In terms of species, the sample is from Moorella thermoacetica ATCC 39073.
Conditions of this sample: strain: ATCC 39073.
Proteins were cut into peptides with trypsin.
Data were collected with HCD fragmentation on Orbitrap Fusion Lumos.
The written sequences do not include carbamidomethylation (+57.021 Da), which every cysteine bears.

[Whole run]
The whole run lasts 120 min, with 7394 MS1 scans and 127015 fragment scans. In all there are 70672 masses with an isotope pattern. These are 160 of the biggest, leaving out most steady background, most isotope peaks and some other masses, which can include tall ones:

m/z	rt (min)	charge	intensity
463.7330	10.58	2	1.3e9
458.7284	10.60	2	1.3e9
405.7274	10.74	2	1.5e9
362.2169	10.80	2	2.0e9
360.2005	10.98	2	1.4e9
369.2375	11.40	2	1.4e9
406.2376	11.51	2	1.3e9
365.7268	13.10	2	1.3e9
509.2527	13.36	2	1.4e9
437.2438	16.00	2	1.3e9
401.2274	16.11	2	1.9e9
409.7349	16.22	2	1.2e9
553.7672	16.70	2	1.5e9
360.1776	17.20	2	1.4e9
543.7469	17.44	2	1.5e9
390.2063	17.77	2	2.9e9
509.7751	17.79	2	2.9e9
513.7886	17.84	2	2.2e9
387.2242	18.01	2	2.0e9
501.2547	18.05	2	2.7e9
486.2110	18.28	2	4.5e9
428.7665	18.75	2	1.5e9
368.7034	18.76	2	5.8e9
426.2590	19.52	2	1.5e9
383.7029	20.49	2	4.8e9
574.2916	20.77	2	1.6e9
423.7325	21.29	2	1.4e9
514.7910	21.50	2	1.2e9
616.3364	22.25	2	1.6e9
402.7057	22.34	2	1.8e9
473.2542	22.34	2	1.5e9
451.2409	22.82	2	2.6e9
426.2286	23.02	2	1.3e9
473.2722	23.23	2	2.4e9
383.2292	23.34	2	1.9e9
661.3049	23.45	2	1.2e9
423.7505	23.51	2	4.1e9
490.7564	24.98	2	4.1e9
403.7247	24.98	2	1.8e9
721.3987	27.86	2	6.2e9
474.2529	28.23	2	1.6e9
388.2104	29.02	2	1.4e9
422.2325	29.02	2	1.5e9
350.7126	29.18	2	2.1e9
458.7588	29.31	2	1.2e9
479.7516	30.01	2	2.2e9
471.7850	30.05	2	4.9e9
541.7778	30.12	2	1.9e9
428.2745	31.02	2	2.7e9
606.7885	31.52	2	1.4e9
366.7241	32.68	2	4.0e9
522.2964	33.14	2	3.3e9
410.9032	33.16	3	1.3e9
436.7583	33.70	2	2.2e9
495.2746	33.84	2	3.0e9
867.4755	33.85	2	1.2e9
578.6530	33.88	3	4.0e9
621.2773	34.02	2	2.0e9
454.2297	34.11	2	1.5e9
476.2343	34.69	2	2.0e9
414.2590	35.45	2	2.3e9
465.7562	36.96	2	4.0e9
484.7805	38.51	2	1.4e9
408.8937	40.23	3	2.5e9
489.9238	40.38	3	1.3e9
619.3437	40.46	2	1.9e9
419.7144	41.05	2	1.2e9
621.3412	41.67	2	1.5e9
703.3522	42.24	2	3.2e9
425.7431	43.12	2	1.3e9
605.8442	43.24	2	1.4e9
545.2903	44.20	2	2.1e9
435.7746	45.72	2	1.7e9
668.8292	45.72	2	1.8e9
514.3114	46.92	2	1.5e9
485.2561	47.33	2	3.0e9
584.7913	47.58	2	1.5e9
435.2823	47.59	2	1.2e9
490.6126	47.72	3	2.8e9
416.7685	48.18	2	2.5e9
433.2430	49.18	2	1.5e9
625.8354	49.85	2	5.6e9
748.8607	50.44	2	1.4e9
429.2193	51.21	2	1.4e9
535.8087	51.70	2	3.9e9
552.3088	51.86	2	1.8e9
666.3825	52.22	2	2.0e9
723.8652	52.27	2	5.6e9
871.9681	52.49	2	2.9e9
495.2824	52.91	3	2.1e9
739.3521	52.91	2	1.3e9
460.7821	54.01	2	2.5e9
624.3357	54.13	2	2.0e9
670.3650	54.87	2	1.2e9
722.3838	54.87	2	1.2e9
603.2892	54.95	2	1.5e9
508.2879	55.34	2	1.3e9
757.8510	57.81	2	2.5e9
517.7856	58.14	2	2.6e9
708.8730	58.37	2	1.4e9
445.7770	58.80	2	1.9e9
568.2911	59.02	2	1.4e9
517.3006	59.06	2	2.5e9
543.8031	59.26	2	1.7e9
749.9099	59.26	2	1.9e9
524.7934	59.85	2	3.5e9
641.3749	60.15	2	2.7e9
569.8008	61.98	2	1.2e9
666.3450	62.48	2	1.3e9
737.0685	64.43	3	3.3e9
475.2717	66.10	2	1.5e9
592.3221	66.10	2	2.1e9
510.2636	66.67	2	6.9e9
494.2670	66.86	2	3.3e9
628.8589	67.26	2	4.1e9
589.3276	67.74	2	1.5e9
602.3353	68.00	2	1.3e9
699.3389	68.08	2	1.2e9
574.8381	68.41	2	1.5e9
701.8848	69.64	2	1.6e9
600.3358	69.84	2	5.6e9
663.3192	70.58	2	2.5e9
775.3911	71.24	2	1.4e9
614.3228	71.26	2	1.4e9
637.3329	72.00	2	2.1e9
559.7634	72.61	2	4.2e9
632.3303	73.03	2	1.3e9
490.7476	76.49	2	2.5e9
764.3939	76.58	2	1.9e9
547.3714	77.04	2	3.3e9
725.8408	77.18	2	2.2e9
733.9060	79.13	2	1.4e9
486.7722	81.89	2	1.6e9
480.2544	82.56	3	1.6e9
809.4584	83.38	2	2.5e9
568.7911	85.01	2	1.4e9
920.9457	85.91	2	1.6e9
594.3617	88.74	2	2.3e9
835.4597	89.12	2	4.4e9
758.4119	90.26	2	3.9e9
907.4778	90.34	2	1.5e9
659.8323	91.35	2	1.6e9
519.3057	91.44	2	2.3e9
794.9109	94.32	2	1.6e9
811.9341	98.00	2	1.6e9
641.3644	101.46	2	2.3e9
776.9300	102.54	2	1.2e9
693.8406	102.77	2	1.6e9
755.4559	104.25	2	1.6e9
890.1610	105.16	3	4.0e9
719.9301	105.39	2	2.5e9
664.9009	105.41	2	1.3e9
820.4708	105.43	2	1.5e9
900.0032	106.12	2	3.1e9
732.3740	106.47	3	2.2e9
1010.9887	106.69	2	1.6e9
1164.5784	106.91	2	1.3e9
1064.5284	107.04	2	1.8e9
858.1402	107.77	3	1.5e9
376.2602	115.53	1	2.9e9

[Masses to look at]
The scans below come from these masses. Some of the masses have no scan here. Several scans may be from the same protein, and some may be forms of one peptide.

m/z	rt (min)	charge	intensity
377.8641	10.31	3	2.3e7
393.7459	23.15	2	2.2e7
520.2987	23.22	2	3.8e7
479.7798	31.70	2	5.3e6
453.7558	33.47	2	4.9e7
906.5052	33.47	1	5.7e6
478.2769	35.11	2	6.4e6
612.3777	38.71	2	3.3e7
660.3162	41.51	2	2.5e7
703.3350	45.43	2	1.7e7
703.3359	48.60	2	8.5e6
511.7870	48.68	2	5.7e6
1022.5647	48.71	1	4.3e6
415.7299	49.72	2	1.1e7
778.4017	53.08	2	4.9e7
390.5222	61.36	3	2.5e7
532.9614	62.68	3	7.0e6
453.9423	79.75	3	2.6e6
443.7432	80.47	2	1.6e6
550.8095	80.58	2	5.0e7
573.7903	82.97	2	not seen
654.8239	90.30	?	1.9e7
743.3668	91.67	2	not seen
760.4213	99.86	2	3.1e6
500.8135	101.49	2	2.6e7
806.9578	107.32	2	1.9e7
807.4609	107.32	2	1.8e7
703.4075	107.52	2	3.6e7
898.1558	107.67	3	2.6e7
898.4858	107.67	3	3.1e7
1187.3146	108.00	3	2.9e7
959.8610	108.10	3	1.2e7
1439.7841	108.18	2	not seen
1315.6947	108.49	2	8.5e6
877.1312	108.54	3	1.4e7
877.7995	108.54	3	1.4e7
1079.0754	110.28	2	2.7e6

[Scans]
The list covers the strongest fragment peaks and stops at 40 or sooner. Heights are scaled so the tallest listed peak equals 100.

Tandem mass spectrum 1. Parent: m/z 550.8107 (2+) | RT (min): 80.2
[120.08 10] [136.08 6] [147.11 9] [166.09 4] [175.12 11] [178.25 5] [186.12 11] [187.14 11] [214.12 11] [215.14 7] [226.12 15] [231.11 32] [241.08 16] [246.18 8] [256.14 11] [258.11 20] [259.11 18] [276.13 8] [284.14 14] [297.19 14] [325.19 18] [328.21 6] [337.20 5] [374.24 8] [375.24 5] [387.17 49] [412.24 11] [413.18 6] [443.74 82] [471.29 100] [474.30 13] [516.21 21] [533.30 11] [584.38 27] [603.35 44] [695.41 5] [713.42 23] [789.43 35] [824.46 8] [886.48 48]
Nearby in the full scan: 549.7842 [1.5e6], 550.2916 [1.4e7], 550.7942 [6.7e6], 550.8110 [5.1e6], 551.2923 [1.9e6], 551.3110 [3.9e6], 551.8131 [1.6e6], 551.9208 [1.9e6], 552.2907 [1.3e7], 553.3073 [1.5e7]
Interpreted peaks:
175.12: y1
375.24: y3
474.30: y4
603.35: y5
789.43: y6
886.48: y7
443.74: y7++
215.14: b2
187.14: a2
413.18: int PWE
Putative peptide: LTPWEVISR - 99%
Protein: Precorrin-3 methyltransferase (Moth_1094, Q2RJI1)

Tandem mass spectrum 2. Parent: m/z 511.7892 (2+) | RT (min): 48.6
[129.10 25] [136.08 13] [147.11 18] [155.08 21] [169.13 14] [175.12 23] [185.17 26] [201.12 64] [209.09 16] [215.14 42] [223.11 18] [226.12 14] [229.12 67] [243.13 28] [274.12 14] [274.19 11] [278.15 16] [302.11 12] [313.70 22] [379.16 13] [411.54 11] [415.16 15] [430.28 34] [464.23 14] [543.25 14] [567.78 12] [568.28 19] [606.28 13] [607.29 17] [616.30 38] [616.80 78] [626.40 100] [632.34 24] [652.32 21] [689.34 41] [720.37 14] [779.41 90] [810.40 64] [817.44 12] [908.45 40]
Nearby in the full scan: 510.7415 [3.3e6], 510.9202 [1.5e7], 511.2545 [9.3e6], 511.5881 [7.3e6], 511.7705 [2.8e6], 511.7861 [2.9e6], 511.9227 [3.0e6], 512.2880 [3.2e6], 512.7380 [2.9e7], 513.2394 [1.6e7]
Interpreted peaks:
175.12: y1
274.19: y2
430.28: y4
626.40: y6
313.70: y6++
209.09: b2
379.16: b4-H2O
Putative peptide: (pyro)-QPSTPVGVVR - 90%
Protein: Precorrin-3 methyltransferase (Moth_1094, Q2RJI1)

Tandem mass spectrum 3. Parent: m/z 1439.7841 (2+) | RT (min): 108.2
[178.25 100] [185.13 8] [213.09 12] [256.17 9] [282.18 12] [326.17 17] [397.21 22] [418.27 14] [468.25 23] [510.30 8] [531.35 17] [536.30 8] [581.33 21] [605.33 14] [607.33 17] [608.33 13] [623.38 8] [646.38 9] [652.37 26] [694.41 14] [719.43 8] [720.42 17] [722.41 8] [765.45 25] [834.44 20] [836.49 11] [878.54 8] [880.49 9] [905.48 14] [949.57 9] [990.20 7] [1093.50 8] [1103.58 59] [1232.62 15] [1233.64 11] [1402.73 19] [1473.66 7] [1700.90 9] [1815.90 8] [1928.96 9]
Interpreted peaks:
418.27: y4
531.35: y5
646.38: y6
834.44: y8
905.48: y9
1103.58: y11
1232.62: y12
1402.73: y14
1700.90: y17
1815.90: y18
185.13: b2
510.30: b5
623.38: b6
694.41: b7
765.45: b8
878.54: b9
949.57: b10
1233.64: y25-NH3++
213.09: int PD
256.17: int LAA
326.17: int LPD
397.21: int PDLA
468.25: int PDLAA
581.33: int PDLAAL
Putative peptide: ALLPDLAALALDGLQGLEPTAGMDIGTLK picked at isotope +1 - 50%; or ALLPDLAALALDGLQGLEPTAGMDIGTIK picked at isotope +1 - 50%
These differ only by I and L, which have the same mass.
Protein: Uroporphyrinogen-III decarboxylase-like protein (Moth_2111, Q2RGN6)

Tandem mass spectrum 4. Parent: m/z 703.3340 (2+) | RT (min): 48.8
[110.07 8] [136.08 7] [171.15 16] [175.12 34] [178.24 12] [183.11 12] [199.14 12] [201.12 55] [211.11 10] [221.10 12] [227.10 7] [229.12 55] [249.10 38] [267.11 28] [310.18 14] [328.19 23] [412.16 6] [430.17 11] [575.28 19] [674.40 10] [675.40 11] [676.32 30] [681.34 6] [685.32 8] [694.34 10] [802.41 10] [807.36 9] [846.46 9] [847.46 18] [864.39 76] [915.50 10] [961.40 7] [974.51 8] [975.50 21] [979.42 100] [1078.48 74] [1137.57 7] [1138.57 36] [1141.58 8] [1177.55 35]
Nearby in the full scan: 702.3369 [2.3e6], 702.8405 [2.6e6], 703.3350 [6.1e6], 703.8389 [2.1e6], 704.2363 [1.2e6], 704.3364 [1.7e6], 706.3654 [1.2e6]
Interpreted peaks:
175.12: y1
575.28: y5
676.32: y6
807.36: y7
864.39: y8
979.42: y9
1078.48: y10
1177.55: y11
229.12: b2
328.19: b3
961.40: y9-H2O
211.11: b2-H2O
310.18: b3-H2O
201.12: a2
171.15: int VV-CO
199.14: int VV
Putative peptide: EVVVN(deam)GMTGEVDR - 99%
Protein: Precorrin-3 methyltransferase (Moth_1094, Q2RJI1)

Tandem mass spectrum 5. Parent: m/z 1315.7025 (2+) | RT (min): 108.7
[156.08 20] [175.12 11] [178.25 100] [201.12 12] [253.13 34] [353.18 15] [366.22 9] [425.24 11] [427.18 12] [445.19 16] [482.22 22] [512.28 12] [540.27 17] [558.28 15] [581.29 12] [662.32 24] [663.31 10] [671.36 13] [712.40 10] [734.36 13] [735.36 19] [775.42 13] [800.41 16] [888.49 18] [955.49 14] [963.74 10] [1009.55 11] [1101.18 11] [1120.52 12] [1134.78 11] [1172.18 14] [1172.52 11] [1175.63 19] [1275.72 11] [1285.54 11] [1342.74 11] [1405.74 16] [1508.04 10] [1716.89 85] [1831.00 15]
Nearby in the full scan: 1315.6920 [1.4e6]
Interpreted peaks:
175.12: y1
662.32: y6
775.42: y7
888.49: y8
1175.63: y11
1405.74: y13
1716.89: y16
445.19: b4
558.28: b5
671.36: b6
800.41: b7
427.18: b4-H2O
540.27: b5-H2O
201.12: a2
425.24: int LPVD
Putative peptide: DLDTLLELPVDMVSTVIIGNSQTR picked at isotope +1 - 90%
Protein: Precorrin-3 methyltransferase (Moth_1094, Q2RJI1)

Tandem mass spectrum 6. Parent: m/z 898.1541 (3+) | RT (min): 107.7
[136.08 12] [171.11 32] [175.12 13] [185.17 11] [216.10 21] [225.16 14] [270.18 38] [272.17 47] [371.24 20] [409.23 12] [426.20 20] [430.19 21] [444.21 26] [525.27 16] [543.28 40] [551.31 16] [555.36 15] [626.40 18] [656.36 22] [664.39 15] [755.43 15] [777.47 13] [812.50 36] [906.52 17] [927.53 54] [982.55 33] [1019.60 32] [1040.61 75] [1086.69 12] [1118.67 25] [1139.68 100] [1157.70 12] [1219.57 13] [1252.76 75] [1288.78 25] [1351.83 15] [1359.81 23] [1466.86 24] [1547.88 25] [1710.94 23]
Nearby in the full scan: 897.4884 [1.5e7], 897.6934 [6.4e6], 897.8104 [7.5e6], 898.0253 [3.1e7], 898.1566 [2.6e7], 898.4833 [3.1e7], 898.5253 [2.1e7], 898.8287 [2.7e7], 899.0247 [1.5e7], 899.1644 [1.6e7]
Interpreted peaks:
175.12: y1
272.17: y2
409.23: y3
551.31: y5
664.39: y6
777.47: y7
906.52: y8
1019.60: y9
1118.67: y10
1288.78: y12
1359.81: y13
1547.88: y15
1710.94: y16
982.55: y19++
171.11: b2
270.18: b3
136.08: immonium Y
Putative peptide: VAVISSGDPGVYGMAGLVLEILAAHPR - 99%
Protein: Precorrin-3 methyltransferase (Moth_1094, Q2RJI1)

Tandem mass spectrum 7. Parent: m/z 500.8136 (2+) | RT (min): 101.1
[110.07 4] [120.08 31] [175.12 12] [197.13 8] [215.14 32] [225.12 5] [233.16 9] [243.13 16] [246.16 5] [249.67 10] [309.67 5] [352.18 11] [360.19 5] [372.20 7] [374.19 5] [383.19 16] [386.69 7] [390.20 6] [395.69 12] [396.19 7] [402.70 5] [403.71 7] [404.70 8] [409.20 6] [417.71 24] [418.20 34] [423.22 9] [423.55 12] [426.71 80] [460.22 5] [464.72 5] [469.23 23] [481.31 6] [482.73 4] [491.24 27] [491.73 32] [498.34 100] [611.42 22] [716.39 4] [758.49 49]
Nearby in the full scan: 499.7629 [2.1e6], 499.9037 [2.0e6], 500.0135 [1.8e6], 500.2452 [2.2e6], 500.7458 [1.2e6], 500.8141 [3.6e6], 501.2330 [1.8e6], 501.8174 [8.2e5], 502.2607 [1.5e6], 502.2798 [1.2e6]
Interpreted peaks:
175.12: y1
498.34: y4
249.67: y4++
611.42: y5
758.49: y6
243.13: b2
390.20: b3
481.31: y4-NH3
225.12: b2-H2O
372.20: b3-H2O
215.14: a2
120.08: immonium F
Putative peptide: ELFLPLLR - 98%
Protein: Uroporphyrinogen-III decarboxylase-like protein (Moth_2111, Q2RGN6)

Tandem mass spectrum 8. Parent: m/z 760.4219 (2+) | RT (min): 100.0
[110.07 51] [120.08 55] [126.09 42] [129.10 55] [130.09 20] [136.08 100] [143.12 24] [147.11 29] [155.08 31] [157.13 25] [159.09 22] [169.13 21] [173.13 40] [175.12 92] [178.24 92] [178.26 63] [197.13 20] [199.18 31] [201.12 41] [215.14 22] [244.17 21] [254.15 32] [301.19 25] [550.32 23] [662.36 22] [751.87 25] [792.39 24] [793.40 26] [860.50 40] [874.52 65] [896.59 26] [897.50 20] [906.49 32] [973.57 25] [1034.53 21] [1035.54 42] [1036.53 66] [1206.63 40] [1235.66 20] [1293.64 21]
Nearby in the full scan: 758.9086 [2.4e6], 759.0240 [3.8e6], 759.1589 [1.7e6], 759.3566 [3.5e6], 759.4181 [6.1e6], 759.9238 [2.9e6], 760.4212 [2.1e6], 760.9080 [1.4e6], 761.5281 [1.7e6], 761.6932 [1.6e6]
Interpreted peaks:
175.12: y1
662.36: y5
874.52: y7
973.57: y8
1235.66: y10
120.08: immonium F
136.08: immonium Y
Putative peptide: AAAADFVLVLYNPR - 55%
Protein: Precorrin-3 methyltransferase (Moth_1094, Q2RJI1), if the peptide is right

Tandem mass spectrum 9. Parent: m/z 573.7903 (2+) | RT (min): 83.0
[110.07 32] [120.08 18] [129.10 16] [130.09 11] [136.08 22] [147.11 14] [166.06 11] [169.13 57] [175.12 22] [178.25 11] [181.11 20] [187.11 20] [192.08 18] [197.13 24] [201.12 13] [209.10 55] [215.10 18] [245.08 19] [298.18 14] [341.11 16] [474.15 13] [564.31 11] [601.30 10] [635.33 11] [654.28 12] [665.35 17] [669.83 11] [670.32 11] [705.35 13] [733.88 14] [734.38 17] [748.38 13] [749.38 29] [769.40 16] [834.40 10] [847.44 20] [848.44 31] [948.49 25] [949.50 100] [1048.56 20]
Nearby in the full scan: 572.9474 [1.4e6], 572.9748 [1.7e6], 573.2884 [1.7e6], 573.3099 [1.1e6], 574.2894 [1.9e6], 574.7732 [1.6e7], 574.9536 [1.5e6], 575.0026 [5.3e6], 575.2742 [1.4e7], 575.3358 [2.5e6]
Interpreted peaks: -
Putative peptide: no reliable match

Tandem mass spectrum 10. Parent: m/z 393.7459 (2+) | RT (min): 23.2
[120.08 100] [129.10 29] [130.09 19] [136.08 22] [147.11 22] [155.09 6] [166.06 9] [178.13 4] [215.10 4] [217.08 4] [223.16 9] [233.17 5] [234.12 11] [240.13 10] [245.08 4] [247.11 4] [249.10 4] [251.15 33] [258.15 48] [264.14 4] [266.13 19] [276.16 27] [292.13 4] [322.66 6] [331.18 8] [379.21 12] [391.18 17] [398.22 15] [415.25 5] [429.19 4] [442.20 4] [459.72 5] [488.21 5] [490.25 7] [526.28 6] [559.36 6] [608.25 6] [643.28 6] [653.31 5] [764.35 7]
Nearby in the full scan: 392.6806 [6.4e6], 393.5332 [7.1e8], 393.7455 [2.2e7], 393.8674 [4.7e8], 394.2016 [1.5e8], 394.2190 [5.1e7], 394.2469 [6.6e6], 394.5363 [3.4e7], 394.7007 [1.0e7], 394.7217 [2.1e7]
Interpreted peaks:
559.36: y5
Putative peptide: NLVALTR - 55%
Another precursor seems to contribute: FLHQYVDEK/3 at m/z 393.53, with y1 147.11, y2 276.16, y3 391.18, b3 398.22, y4 490.25, b4 526.28, y5 653.31

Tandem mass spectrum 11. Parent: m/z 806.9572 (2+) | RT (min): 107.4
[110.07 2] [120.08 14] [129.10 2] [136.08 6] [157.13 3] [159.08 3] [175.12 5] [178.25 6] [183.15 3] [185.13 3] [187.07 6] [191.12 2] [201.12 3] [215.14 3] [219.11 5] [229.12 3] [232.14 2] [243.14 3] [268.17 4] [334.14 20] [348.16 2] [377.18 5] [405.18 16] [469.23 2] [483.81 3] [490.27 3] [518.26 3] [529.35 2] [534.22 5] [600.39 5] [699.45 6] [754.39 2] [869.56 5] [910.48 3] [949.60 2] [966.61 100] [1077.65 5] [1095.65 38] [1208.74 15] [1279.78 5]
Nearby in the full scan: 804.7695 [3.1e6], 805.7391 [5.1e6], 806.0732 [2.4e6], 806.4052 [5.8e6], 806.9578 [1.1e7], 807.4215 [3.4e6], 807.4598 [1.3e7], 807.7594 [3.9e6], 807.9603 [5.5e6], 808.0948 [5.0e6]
Interpreted peaks:
175.12: y1
232.14: y2
529.35: y5
699.45: y7
869.56: y9
966.61: y10
483.81: y10++
1095.65: y11
1208.74: y12
1279.78: y13
187.07: b2
334.14: b3
405.18: b4
518.26: b5
1077.65: y11-H2O
159.08: a2
377.18: a4
157.13: int AI-CO
185.13: int AI
191.12: int FA-CO
215.14: int IE-CO
219.11: int FA
243.14: int IE
268.17: int PGL
348.16: int EFA
120.08: immonium F
Putative peptide: GEFAIEPGLVAALLGR - 99%
Protein: Uroporphyrinogen-III decarboxylase-like protein (Moth_2111, Q2RGN6)

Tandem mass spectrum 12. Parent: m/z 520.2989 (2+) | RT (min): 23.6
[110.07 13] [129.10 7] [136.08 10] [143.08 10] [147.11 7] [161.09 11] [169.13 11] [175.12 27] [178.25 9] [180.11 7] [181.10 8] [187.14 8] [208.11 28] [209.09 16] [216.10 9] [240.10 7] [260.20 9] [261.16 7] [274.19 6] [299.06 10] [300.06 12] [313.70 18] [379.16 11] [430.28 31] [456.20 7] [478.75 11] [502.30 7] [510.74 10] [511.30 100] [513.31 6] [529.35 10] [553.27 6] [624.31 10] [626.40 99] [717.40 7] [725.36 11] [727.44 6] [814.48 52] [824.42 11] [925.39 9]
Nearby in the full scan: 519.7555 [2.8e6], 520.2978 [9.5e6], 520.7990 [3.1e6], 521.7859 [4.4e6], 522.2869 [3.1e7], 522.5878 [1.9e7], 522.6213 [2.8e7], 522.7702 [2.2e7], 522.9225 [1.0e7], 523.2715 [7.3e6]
Compared with scan 2, the neutral mass is about 17.02 Da heavier. The peaks in common include scan 2's y1, y2, y4, y6 and y6++.
Interpreted peaks:
175.12: y1
274.19: y2
430.28: y4
529.35: y5
626.40: y6
313.70: y6++
727.44: y7
814.48: y8
208.11: b2-H2O
209.09: b2-NH3
511.30: precursor-H2O++
Putative peptide: QPSTPVGVVR - 99%
Protein: Precorrin-3 methyltransferase (Moth_1094, Q2RJI1)

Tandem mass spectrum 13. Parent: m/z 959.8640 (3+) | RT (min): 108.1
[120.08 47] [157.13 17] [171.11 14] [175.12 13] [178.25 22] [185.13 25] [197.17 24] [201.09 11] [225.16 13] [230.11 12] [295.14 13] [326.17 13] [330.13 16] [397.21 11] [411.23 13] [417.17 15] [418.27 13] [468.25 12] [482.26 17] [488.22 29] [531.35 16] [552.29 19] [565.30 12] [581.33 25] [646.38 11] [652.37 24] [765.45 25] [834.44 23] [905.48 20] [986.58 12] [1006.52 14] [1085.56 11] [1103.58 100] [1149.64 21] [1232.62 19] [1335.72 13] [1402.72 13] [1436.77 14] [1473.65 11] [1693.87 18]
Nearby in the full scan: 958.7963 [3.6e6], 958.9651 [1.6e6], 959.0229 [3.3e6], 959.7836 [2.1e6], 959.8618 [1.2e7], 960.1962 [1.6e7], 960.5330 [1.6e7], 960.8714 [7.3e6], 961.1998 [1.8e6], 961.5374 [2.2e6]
Interpreted peaks:
418.27: y4
531.35: y5
646.38: y6
834.44: y8
905.48: y9
1006.52: y10
1103.58: y11
552.29: y11++
1232.62: y12
1402.72: y14
185.13: b2
765.45: b8
1085.56: y11-H2O
157.13: a2
171.11: int GL
230.11: int TAG
326.17: int LPD
397.21: int PDLA
468.25: int PDLAA
581.33: int PDLAAL
Putative peptide: ALLPDLAALALDGLQGLEPTAGMDIGTLK - 45%; or ALLPDLAALALDGLQGLEPTAGMDIGTIK - 45%
These differ only by I and L, which have the same mass.
Protein: Uroporphyrinogen-III decarboxylase-like protein (Moth_2111, Q2RGN6)

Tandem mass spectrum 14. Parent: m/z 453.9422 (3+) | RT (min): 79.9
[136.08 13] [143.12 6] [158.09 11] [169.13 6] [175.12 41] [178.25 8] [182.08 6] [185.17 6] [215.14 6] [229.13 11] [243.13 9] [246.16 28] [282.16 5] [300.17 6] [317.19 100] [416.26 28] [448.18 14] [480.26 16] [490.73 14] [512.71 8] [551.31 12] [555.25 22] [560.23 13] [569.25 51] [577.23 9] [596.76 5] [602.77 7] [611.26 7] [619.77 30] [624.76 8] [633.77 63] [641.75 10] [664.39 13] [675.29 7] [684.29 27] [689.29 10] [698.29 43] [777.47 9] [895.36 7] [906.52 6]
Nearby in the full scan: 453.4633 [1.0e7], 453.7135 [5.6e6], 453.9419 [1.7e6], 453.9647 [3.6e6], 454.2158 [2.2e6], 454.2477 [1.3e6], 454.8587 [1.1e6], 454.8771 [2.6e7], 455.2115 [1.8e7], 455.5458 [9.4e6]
Against scan 6, this peptide measures about 1332.64 Da lighter. Recurring here: that scan's y1, y5, y6, y7 and y8.
Interpreted peaks:
175.12: y1
480.26: y4
551.31: y5
664.39: y6
777.47: y7
906.52: y8
158.09: y1-NH3
Putative peptide: AGLVLEILAAHPR - 99%
Protein: Precorrin-3 methyltransferase (Moth_1094, Q2RJI1)

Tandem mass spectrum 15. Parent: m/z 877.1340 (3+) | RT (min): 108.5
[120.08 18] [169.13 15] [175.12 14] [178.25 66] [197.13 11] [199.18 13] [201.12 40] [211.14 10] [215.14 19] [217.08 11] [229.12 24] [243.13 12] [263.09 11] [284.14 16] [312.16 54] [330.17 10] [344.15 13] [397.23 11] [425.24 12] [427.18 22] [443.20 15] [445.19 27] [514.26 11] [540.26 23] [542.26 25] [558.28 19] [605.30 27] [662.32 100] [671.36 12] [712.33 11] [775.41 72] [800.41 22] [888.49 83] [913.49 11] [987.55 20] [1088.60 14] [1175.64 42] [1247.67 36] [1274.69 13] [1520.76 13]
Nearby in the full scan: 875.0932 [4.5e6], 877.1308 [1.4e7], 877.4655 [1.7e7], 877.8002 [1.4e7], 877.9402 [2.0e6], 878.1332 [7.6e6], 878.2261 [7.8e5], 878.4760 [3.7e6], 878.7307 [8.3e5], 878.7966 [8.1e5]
Interpreted peaks:
175.12: y1
605.30: y5
662.32: y6
775.41: y7
888.49: y8
987.55: y9
1088.60: y10
1175.64: y11
1274.69: y12
1520.76: y14
229.12: b2
344.15: b3
445.19: b4
558.28: b5
671.36: b6
800.41: b7
913.49: b8
427.18: b4-H2O
540.26: b5-H2O
201.12: a2
169.13: int PV-CO
197.13: int PV
211.14: int LP
215.14: int TL
217.08: int DT
243.13: int LE
312.16: int PVD
330.17: int LDT
425.24: int LPVD
443.20: int PVDM
542.26: int PVDMV
Putative peptide: DLDTLLELPVDMVSTVIIGNSQTR - 99%
Protein: Precorrin-3 methyltransferase (Moth_1094, Q2RJI1)

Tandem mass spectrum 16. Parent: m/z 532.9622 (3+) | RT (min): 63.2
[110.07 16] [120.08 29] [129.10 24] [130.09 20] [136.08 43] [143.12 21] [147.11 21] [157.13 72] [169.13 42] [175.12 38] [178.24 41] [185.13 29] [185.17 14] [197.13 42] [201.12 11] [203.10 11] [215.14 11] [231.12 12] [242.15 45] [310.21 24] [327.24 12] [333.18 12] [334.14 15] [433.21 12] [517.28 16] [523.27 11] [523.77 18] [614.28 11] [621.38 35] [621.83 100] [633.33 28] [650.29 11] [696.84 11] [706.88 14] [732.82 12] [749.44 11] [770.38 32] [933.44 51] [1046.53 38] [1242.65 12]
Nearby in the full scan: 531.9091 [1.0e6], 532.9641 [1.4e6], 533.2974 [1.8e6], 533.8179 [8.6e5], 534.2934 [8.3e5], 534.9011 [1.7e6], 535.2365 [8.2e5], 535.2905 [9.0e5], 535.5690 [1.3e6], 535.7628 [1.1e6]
Interpreted peaks:
147.11: y1
770.38: y7
933.44: y8
1046.53: y9
523.77: y9++
1242.65: y11
621.83: y11++
706.88: y13++
185.13: b2
242.15: b3
129.10: y1-H2O
130.09: y1-NH3
157.13: a2
169.13: int PV-CO
197.13: int PV
310.21: int LPV
110.07: immonium H
136.08: immonium Y
Putative peptide: ALGLPVIYHSDGNLK - 99%
Protein: Uroporphyrinogen-III decarboxylase-like protein (Moth_2111, Q2RGN6)

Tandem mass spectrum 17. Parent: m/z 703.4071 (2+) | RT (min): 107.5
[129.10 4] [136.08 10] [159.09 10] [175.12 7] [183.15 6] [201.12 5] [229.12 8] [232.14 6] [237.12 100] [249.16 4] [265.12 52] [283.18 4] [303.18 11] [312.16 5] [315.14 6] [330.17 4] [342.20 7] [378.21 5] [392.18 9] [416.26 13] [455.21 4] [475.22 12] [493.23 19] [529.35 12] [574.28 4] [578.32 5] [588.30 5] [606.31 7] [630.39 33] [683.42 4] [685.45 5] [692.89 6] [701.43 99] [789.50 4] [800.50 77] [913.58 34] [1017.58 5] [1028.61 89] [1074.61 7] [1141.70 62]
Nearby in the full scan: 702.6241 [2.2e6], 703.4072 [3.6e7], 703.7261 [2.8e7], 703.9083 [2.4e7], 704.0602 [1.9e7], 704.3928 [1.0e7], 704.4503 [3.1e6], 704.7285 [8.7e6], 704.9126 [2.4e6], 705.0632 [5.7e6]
Interpreted peaks:
175.12: y1
232.14: y2
303.18: y3
416.26: y4
529.35: y5
630.39: y6
701.43: y7
800.50: y8
913.58: y9
1028.61: y10
1141.70: y11
265.12: b2
378.21: b3
493.23: b4
606.31: b5
683.42: y7-H2O
475.22: b4-H2O
588.30: b5-H2O
237.12: a2
578.32: a5
201.12: int ID-CO
229.12: int ID
342.20: int IDL
392.18: int YID
136.08: immonium Y
Putative peptide: TYIDLVATLIAGR - 99%
Protein: Precorrin-3 methyltransferase (Moth_1094, Q2RJI1)

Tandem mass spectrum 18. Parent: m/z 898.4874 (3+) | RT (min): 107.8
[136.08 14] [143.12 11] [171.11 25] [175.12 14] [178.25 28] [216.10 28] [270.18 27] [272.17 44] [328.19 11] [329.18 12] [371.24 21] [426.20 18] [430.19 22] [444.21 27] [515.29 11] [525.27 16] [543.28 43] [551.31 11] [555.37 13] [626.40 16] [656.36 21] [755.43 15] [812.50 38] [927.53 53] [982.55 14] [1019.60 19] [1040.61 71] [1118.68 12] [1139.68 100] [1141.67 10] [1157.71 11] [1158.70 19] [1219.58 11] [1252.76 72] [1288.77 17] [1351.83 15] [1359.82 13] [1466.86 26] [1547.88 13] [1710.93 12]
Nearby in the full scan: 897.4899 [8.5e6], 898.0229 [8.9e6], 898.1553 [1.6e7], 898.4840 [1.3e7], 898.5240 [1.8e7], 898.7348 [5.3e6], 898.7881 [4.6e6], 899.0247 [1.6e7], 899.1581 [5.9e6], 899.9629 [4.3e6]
Interpreted peaks:
175.12: y1
272.17: y2
551.31: y5
1019.60: y9
1118.68: y10
1288.77: y12
1359.82: y13
1547.88: y15
1710.93: y16
982.55: y19++
171.11: b2
270.18: b3
143.12: a2
136.08: immonium Y
Putative peptide: VAVISSGDPGVYGMAGLVLEILAAHPR picked at isotope +1 - 90%
Protein: Precorrin-3 methyltransferase (Moth_1094, Q2RJI1)

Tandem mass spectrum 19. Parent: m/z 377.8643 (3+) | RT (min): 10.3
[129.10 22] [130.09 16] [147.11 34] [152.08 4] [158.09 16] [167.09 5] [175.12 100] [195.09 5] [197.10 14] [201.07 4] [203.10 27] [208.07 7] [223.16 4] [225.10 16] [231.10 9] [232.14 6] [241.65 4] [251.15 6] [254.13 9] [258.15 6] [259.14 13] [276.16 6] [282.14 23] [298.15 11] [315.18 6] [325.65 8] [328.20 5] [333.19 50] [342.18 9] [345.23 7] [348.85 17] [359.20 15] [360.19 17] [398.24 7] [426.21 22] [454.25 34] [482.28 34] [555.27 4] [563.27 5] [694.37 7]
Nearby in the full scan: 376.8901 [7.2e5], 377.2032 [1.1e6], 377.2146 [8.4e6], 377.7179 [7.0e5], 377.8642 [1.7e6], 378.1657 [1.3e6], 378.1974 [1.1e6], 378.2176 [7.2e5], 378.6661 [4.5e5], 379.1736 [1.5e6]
Interpreted peaks:
175.12: y1
232.14: y2
345.23: y3
482.28: y4
241.65: y4++
694.37: y6
454.25: y8++
348.85: y9+++
225.10: b2
325.65: b6++
158.09: y1-NH3
197.10: a2
254.13: a3
167.09: int HG-CO
195.09: int HG
223.16: int HL-CO
251.15: int HL
426.21: int GRPD
Putative peptide: SHGRPDHLGR - 99%
Protein: Precorrin-3 methyltransferase (Moth_1094, Q2RJI1)

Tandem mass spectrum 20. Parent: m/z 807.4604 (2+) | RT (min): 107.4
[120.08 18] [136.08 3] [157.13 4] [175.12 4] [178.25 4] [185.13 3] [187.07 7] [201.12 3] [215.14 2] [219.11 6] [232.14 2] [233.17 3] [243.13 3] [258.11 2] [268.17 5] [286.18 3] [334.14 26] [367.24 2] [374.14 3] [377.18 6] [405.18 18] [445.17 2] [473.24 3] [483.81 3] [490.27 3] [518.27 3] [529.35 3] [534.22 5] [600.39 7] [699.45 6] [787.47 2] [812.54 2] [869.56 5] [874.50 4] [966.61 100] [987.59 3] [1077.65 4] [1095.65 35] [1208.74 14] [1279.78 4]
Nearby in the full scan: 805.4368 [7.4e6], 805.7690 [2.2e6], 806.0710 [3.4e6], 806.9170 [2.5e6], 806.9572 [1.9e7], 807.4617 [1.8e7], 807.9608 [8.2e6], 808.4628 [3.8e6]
Interpreted peaks:
175.12: y1
232.14: y2
529.35: y5
600.39: y6
699.45: y7
812.54: y8
869.56: y9
966.61: y10
483.81: y10++
1095.65: y11
1208.74: y12
1279.78: y13
187.07: b2
334.14: b3
405.18: b4
518.27: b5
1077.65: y11-H2O
377.18: a4
490.27: a5
157.13: int AI-CO
185.13: int AI
215.14: int IE-CO
219.11: int FA
243.13: int IE
268.17: int PGL
367.24: int PGLV
120.08: immonium F
Putative peptide: GEFAIEPGLVAALLGR picked at isotope +1 - 99%
Protein: Uroporphyrinogen-III decarboxylase-like protein (Moth_2111, Q2RGN6)

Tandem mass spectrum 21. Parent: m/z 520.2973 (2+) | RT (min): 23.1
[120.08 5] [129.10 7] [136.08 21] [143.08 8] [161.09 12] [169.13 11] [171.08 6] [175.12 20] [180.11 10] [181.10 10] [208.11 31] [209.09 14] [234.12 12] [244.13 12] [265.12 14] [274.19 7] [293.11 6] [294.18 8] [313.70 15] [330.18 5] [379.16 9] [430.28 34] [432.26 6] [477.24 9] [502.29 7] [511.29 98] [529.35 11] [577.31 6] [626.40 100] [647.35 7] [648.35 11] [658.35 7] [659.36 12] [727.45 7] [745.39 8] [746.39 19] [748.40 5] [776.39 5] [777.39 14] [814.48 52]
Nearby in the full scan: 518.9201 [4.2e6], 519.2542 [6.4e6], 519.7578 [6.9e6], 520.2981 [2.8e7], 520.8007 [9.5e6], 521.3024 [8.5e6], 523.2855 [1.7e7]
Same precursor as scan 12 and at about the same time. Shared peaks include that scan's y1, y2, y4, y5, y6, y6++, y7 and y8.
Interpreted peaks:
175.12: y1
274.19: y2
430.28: y4
529.35: y5
626.40: y6
313.70: y6++
727.45: y7
814.48: y8
208.11: b2-H2O
209.09: b2-NH3
748.40: b8-H2O
511.29: precursor-H2O++
Putative peptide: QPSTPVGVVR - 99%
Protein: Precorrin-3 methyltransferase (Moth_1094, Q2RJI1)

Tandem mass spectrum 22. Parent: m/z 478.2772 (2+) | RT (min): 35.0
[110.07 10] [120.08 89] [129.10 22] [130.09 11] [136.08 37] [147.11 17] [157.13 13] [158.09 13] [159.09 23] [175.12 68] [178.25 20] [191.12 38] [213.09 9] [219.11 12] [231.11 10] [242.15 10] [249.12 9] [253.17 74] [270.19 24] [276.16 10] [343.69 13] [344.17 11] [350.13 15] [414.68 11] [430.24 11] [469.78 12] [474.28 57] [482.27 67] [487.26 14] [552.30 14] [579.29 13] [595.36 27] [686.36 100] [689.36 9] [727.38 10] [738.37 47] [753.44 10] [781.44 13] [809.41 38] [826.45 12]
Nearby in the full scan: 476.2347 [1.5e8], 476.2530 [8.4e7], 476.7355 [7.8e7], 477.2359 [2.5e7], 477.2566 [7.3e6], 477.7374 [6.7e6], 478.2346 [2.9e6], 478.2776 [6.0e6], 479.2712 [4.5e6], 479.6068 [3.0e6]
Interpreted peaks:
175.12: y1
474.28: y3
686.36: y5
343.69: y5++
270.19: b2
482.27: b4
595.36: b5
781.44: b6
158.09: y1-NH3
344.17: y2-NH3
253.17: b2-NH3
753.44: a6
213.09: int PD
159.09: immonium W
Putative peptide: IRPDIWR - 90%
Protein: Uroporphyrinogen-III decarboxylase-like protein (Moth_2111, Q2RGN6)

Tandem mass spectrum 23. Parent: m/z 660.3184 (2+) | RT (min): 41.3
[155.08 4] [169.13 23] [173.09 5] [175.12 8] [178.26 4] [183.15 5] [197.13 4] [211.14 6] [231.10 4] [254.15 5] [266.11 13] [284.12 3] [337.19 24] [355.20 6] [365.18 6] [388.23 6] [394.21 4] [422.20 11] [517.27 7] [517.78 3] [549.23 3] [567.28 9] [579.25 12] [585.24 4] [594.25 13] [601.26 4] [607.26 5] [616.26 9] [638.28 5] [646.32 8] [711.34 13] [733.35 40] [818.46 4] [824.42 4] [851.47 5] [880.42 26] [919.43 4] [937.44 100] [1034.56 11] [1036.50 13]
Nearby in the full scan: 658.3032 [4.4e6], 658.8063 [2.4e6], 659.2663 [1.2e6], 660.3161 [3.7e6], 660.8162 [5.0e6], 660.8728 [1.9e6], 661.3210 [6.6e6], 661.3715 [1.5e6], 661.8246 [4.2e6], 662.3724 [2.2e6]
Interpreted peaks:
175.12: y1
388.23: y4
517.27: y5
646.32: y6
733.35: y7
880.42: y8
937.44: y9
1036.50: y10
567.28: y11++
284.12: b3
919.43: y9-H2O
266.11: b3-H2O
365.18: b4-H2O
422.20: b5-H2O
155.08: int GP
169.13: int PV-CO
197.13: int PV
254.15: int GPV
Putative peptide: EGPVGFSEEAAAR - 99%
Protein: Uroporphyrinogen-III decarboxylase-like protein (Moth_2111, Q2RGN6)

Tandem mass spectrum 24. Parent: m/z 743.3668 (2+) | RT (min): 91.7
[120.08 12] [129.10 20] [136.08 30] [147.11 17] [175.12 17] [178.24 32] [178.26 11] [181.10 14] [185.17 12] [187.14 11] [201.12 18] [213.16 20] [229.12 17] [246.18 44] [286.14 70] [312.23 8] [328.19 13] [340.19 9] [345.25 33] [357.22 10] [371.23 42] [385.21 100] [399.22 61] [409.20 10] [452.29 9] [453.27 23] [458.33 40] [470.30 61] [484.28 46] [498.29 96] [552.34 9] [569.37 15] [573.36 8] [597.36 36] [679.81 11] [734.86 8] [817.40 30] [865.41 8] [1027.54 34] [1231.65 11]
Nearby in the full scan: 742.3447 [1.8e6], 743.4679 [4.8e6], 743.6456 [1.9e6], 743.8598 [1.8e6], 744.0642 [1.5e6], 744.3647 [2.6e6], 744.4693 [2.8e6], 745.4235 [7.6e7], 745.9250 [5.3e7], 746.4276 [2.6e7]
Interpreted peaks: -
Putative peptide: no confident match

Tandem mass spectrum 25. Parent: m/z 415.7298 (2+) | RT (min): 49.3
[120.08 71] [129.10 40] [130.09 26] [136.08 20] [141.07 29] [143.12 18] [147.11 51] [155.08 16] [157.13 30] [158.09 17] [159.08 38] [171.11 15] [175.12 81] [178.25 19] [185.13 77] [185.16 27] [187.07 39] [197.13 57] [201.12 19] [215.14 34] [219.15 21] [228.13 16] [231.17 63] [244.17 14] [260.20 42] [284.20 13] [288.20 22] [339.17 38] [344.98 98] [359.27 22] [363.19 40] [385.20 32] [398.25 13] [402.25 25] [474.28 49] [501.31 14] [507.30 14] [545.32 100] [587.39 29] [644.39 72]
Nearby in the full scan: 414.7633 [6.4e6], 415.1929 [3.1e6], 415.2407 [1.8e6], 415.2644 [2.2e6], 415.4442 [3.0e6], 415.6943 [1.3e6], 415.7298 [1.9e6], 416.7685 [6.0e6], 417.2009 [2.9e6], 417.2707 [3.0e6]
Interpreted peaks:
175.12: y1
288.20: y2
474.28: y3
545.32: y4
644.39: y5
187.07: b2
158.09: y1-NH3
339.17: b4-H2O
159.08: a2
Putative peptide: GEVAWLR - 99%
Protein: Precorrin-3 methyltransferase (Moth_1094, Q2RJI1)

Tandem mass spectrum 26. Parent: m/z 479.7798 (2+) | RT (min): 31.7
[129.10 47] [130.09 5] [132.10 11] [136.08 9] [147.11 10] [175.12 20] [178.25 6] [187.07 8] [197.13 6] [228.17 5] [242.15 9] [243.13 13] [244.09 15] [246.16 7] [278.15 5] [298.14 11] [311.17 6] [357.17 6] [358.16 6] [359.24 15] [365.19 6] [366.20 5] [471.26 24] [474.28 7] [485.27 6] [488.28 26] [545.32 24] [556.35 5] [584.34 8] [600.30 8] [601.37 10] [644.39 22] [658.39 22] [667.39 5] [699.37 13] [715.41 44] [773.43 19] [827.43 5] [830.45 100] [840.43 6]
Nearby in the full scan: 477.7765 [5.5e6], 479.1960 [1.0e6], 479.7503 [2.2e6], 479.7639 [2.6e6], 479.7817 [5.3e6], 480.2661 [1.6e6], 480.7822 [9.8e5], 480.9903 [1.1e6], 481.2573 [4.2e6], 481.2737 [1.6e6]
Against scan 25, this peptide measures about 128.10 Da heavier. Shared peaks include scan 25's y1, y3, y4 and y5.
Interpreted peaks:
175.12: y1
474.28: y3
545.32: y4
644.39: y5
773.43: y6
830.45: y7
485.27: b5
298.14: b3-NH3
471.26: precursor-NH3++
187.07: int GE
Putative peptide: KGEVAWLR - 99%
Protein: Precorrin-3 methyltransferase (Moth_1094, Q2RJI1)
Another precursor seems to contribute: GGEGGLELAR/2 at m/z 479.75, with b3 244.09, y2 246.16, y3 359.24, y4 488.28, y5 601.37, y6 658.39, y7 715.41

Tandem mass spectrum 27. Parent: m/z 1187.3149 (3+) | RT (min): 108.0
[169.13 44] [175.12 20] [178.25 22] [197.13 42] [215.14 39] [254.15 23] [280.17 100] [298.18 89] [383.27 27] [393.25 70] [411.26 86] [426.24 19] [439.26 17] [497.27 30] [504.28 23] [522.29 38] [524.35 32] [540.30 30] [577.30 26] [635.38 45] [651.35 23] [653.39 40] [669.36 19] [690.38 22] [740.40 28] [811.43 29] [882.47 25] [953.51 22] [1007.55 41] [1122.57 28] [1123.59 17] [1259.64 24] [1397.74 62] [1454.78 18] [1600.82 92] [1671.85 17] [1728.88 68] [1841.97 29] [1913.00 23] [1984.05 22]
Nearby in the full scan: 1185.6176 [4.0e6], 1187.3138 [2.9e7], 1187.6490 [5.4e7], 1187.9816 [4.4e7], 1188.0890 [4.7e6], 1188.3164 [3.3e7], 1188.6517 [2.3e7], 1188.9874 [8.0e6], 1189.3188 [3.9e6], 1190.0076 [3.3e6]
Interpreted peaks:
175.12: y1
577.30: y5
690.38: y6
1007.55: y9
504.28: y9++
1259.64: y11
1600.82: y14
1671.85: y15
1728.88: y16
1841.97: y17
1913.00: y18
1984.05: y19
1397.74: y29++
439.26: b4
540.30: b5
653.39: b6
522.29: b5-H2O
635.38: b6-H2O
215.14: a2
411.26: a4
169.13: int PV-CO
197.13: int PV
254.15: int PGV
280.17: int PVT-H2O
298.18: int PVT
426.24: int PGVTA
497.27: int PGVTAA
524.35: int PVTII
Putative peptide: EIPVTIIPGVTAATAAAAALGAPLMHDFAVISLSDR - 90%
Protein: Precorrin-3 methyltransferase (Moth_1094, Q2RJI1)

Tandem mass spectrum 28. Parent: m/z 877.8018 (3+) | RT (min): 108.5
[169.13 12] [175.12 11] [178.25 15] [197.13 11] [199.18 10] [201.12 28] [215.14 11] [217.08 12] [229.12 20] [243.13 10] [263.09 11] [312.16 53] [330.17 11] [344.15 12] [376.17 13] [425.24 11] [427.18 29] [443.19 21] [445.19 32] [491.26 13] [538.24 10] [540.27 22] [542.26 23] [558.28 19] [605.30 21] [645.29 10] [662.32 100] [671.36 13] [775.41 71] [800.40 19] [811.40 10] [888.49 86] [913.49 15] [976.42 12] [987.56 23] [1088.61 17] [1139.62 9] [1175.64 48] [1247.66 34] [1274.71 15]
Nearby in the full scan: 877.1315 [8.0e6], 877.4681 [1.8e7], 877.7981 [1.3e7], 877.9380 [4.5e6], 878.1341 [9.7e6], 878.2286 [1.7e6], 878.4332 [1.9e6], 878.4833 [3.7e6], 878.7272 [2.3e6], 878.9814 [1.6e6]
Interpreted peaks:
175.12: y1
491.26: y4
605.30: y5
662.32: y6
775.41: y7
888.49: y8
987.56: y9
1088.61: y10
1175.64: y11
1274.71: y12
229.12: b2
344.15: b3
445.19: b4
558.28: b5
671.36: b6
800.40: b7
913.49: b8
645.29: y6-NH3
427.18: b4-H2O
540.27: b5-H2O
201.12: a2
169.13: int PV-CO
197.13: int PV
215.14: int TL
217.08: int DT
243.13: int LE
312.16: int PVD
330.17: int LDT
425.24: int LPVD
542.26: int PVDMV
Putative peptide: DLDTLLELPVDMVSTVIIGNSQTR picked at isotope +2 - 99%
Protein: Precorrin-3 methyltransferase (Moth_1094, Q2RJI1)

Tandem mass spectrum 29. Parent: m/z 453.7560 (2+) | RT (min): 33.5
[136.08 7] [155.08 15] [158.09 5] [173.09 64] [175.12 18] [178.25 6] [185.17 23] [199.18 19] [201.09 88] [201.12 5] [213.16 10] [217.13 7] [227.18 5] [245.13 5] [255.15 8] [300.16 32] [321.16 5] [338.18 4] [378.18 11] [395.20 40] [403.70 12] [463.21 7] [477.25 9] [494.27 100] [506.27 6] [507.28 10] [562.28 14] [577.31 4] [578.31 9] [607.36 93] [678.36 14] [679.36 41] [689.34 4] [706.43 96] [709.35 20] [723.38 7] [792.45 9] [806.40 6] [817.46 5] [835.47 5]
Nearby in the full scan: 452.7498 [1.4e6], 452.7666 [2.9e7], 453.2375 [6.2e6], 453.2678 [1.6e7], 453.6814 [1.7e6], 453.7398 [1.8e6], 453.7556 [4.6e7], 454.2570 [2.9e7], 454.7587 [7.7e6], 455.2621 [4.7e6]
Interpreted peaks:
175.12: y1
338.18: y2
395.20: y3
494.27: y4
607.36: y5
706.43: y6
835.47: y7
201.09: b2
300.16: b3
158.09: y1-NH3
321.16: y2-NH3
378.18: y3-NH3
477.25: y4-NH3
817.46: y7-H2O
173.09: a2
185.17: int VI-CO
213.16: int VI
136.08: immonium Y
Putative peptide: AEVIVGYR - 99%
Protein: Precorrin-3 methyltransferase (Moth_1094, Q2RJI1)
Another precursor seems to contribute: VPFVCGAR/2 at m/z 453.24, with y4 463.21, y5 562.28, y6 709.35, y7 806.40

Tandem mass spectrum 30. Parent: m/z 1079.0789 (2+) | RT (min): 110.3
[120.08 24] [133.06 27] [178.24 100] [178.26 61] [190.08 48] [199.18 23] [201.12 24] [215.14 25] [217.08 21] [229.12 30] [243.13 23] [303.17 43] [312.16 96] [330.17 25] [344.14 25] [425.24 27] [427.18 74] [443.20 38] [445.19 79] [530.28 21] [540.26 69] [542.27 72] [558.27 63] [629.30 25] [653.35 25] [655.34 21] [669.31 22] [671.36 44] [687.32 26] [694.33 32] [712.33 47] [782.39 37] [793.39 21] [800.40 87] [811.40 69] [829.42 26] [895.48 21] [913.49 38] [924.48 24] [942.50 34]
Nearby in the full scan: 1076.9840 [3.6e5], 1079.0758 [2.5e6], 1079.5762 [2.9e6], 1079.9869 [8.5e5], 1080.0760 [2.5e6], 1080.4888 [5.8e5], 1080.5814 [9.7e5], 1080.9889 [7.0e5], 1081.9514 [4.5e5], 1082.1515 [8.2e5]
Compared with scan 15, the neutral mass is about 472.24 Da lighter. The peaks in common include scan 15's b2, b3, b4, b5, b6, b7 and b8. Moved by the same mass: scan 15's y5 to 133.06 (y1 here), y6 to 190.08 (y2 here), y7 to 303.17 (y3 here).
Interpreted peaks:
133.06: y1
190.08: y2
303.17: y3
229.12: b2
344.14: b3
445.19: b4
558.27: b5
671.36: b6
800.40: b7
913.49: b8
427.18: b4-H2O
540.26: b5-H2O
653.35: b6-H2O
782.39: b7-H2O
895.48: b8-H2O
201.12: a2
530.28: a5
215.14: int TL
217.08: int DT
243.13: int LE
312.16: int PVD
330.17: int LDT
425.24: int LPVD
443.20: int PVDM
542.27: int PVDMV
629.30: int PVDMVS
Putative peptide: DLDTLLELPVDMVSTVIIGN - 99%
Protein: Precorrin-3 methyltransferase (Moth_1094, Q2RJI1)

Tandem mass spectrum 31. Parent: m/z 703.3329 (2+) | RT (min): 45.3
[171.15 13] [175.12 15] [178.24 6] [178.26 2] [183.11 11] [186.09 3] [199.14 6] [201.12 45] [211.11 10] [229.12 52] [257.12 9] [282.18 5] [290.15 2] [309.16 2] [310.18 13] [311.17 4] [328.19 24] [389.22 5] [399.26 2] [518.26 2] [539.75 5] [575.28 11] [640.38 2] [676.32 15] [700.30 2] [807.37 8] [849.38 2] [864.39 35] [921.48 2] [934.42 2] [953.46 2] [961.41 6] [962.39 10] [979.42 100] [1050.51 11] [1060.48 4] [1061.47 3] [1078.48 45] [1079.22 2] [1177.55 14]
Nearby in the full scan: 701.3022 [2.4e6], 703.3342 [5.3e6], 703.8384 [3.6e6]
The same precursor as scan 4, but 3 min earlier. Shared peaks include scan 4's y1, y5, y6, y7, y8, y9, y10 and y11.
Interpreted peaks:
175.12: y1
290.15: y2
389.22: y3
518.26: y4
575.28: y5
676.32: y6
807.37: y7
864.39: y8
979.42: y9
1078.48: y10
539.75: y10++
1177.55: y11
229.12: b2
328.19: b3
961.41: y9-H2O
962.39: y9-NH3
1060.48: y10-H2O
1061.47: y10-NH3
211.11: b2-H2O
310.18: b3-H2O
201.12: a2
171.15: int VV-CO
199.14: int VV
Putative peptide: EVVVN(deam)GMTGEVDR - 99%
Protein: Precorrin-3 methyltransferase (Moth_1094, Q2RJI1)

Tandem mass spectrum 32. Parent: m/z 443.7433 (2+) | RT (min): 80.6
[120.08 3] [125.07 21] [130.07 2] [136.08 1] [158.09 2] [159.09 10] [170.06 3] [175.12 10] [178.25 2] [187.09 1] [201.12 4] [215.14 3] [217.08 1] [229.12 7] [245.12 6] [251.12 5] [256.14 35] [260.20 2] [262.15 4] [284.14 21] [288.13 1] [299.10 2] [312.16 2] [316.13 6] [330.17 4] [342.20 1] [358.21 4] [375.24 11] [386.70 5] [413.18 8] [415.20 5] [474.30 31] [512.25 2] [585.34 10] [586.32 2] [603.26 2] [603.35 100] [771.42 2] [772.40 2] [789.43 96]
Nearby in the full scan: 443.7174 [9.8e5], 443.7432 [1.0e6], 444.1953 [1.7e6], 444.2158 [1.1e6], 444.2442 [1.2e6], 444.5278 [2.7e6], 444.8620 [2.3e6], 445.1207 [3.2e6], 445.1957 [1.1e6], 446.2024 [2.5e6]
Compared with scan 1, the neutral mass is about 214.13 Da lighter. The peaks in common include that scan's y1, y3, y4, y5 and y6.
Interpreted peaks:
175.12: y1
262.15: y2
375.24: y3
474.30: y4
603.35: y5
789.43: y6
284.14: b2
413.18: b3
512.25: b4
158.09: y1-NH3
245.12: y2-NH3
358.21: y3-NH3
585.34: y5-H2O
586.32: y5-NH3
771.42: y6-H2O
772.40: y6-NH3
386.70: y6-NH3++
256.14: a2
201.12: int IS
229.12: int EV
288.13: int WE-CO
316.13: int WE
342.20: int EVI
415.20: int WEV
159.09: immonium W
Putative peptide: PWEVISR - 99%
Protein: Precorrin-3 methyltransferase (Moth_1094, Q2RJI1)

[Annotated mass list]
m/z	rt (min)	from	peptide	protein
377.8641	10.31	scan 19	SHGRPDHLGR	Precorrin-3 methyltransferase (Q2RJI1)
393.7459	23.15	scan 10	NLVALTR (uncertain)	-
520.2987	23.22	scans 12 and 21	QPSTPVGVVR	Precorrin-3 methyltransferase (Q2RJI1)
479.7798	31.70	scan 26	KGEVAWLR	Precorrin-3 methyltransferase (Q2RJI1)
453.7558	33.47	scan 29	AEVIVGYR	Precorrin-3 methyltransferase (Q2RJI1)
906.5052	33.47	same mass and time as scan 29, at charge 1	AEVIVGYR	Precorrin-3 methyltransferase (Q2RJI1)
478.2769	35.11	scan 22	IRPDIWR	Uroporphyrinogen-III decarboxylase-like protein (Q2RGN6)
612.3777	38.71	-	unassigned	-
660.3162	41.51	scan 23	EGPVGFSEEAAAR	Uroporphyrinogen-III decarboxylase-like protein (Q2RGN6)
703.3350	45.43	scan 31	EVVVN(deam)GMTGEVDR	Precorrin-3 methyltransferase (Q2RJI1)
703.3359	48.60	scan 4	EVVVN(deam)GMTGEVDR	Precorrin-3 methyltransferase (Q2RJI1)
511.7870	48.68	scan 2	(pyro)-QPSTPVGVVR	Precorrin-3 methyltransferase (Q2RJI1)
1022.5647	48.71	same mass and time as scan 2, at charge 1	(pyro)-QPSTPVGVVR	Precorrin-3 methyltransferase (Q2RJI1)
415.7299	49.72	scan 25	GEVAWLR	Precorrin-3 methyltransferase (Q2RJI1)
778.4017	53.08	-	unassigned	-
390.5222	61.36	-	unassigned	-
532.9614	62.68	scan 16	ALGLPVIYHSDGNLK	Uroporphyrinogen-III decarboxylase-like protein (Q2RGN6)
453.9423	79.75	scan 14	AGLVLEILAAHPR	Precorrin-3 methyltransferase (Q2RJI1)
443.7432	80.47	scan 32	PWEVISR	Precorrin-3 methyltransferase (Q2RJI1)
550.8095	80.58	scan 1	LTPWEVISR	Precorrin-3 methyltransferase (Q2RJI1)
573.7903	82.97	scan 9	unassigned	-
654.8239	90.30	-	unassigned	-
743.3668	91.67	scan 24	unassigned	-
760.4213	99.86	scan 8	AAAADFVLVLYNPR (uncertain)	Precorrin-3 methyltransferase (Q2RJI1), if the peptide is right
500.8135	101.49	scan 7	ELFLPLLR	Uroporphyrinogen-III decarboxylase-like protein (Q2RGN6)
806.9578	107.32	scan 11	GEFAIEPGLVAALLGR	Uroporphyrinogen-III decarboxylase-like protein (Q2RGN6)
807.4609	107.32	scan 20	GEFAIEPGLVAALLGR picked at isotope +1	Uroporphyrinogen-III decarboxylase-like protein (Q2RGN6)
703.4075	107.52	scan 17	TYIDLVATLIAGR	Precorrin-3 methyltransferase (Q2RJI1)
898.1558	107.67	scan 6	VAVISSGDPGVYGMAGLVLEILAAHPR	Precorrin-3 methyltransferase (Q2RJI1)
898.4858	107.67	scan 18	VAVISSGDPGVYGMAGLVLEILAAHPR picked at isotope +1	Precorrin-3 methyltransferase (Q2RJI1)
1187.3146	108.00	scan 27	EIPVTIIPGVTAATAAAAALGAPLMHDFAVISLSDR	Precorrin-3 methyltransferase (Q2RJI1)
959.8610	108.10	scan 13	ALLPDLAALALDGLQGLEPTAGMDIGTLK (I or L uncertain)	Uroporphyrinogen-III decarboxylase-like protein (Q2RGN6)
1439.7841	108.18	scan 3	ALLPDLAALALDGLQGLEPTAGMDIGTLK picked at isotope +1 (I or L uncertain)	Uroporphyrinogen-III decarboxylase-like protein (Q2RGN6)
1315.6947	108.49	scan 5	DLDTLLELPVDMVSTVIIGNSQTR picked at isotope +1	Precorrin-3 methyltransferase (Q2RJI1)
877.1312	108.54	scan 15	DLDTLLELPVDMVSTVIIGNSQTR	Precorrin-3 methyltransferase (Q2RJI1)
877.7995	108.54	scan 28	DLDTLLELPVDMVSTVIIGNSQTR picked at isotope +2	Precorrin-3 methyltransferase (Q2RJI1)
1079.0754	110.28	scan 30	DLDTLLELPVDMVSTVIIGN	Precorrin-3 methyltransferase (Q2RJI1)

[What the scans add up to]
- Scans 1, 2, 4, 5, 6, 12, 14, 15, 17, 18, 19, 21, 25, 26, 27, 28, 29, 30, 31 and 32: 14 peptides of Precorrin-3 methyltransferase (Moth_1094, Q2RJI1). These scans cover residues 24-57, 71-97, 100-144, 163-172, 182-191 and 196-227 of its 241 residues. Scan 8 may belong here too.
- Scans 3, 7, 11, 13, 16, 20, 22 and 23: 6 peptides of Uroporphyrinogen-III decarboxylase-like protein (Moth_2111, Q2RGN6). These scans cover residues 22-50, 200-214 and 222-265 of its 339 residues.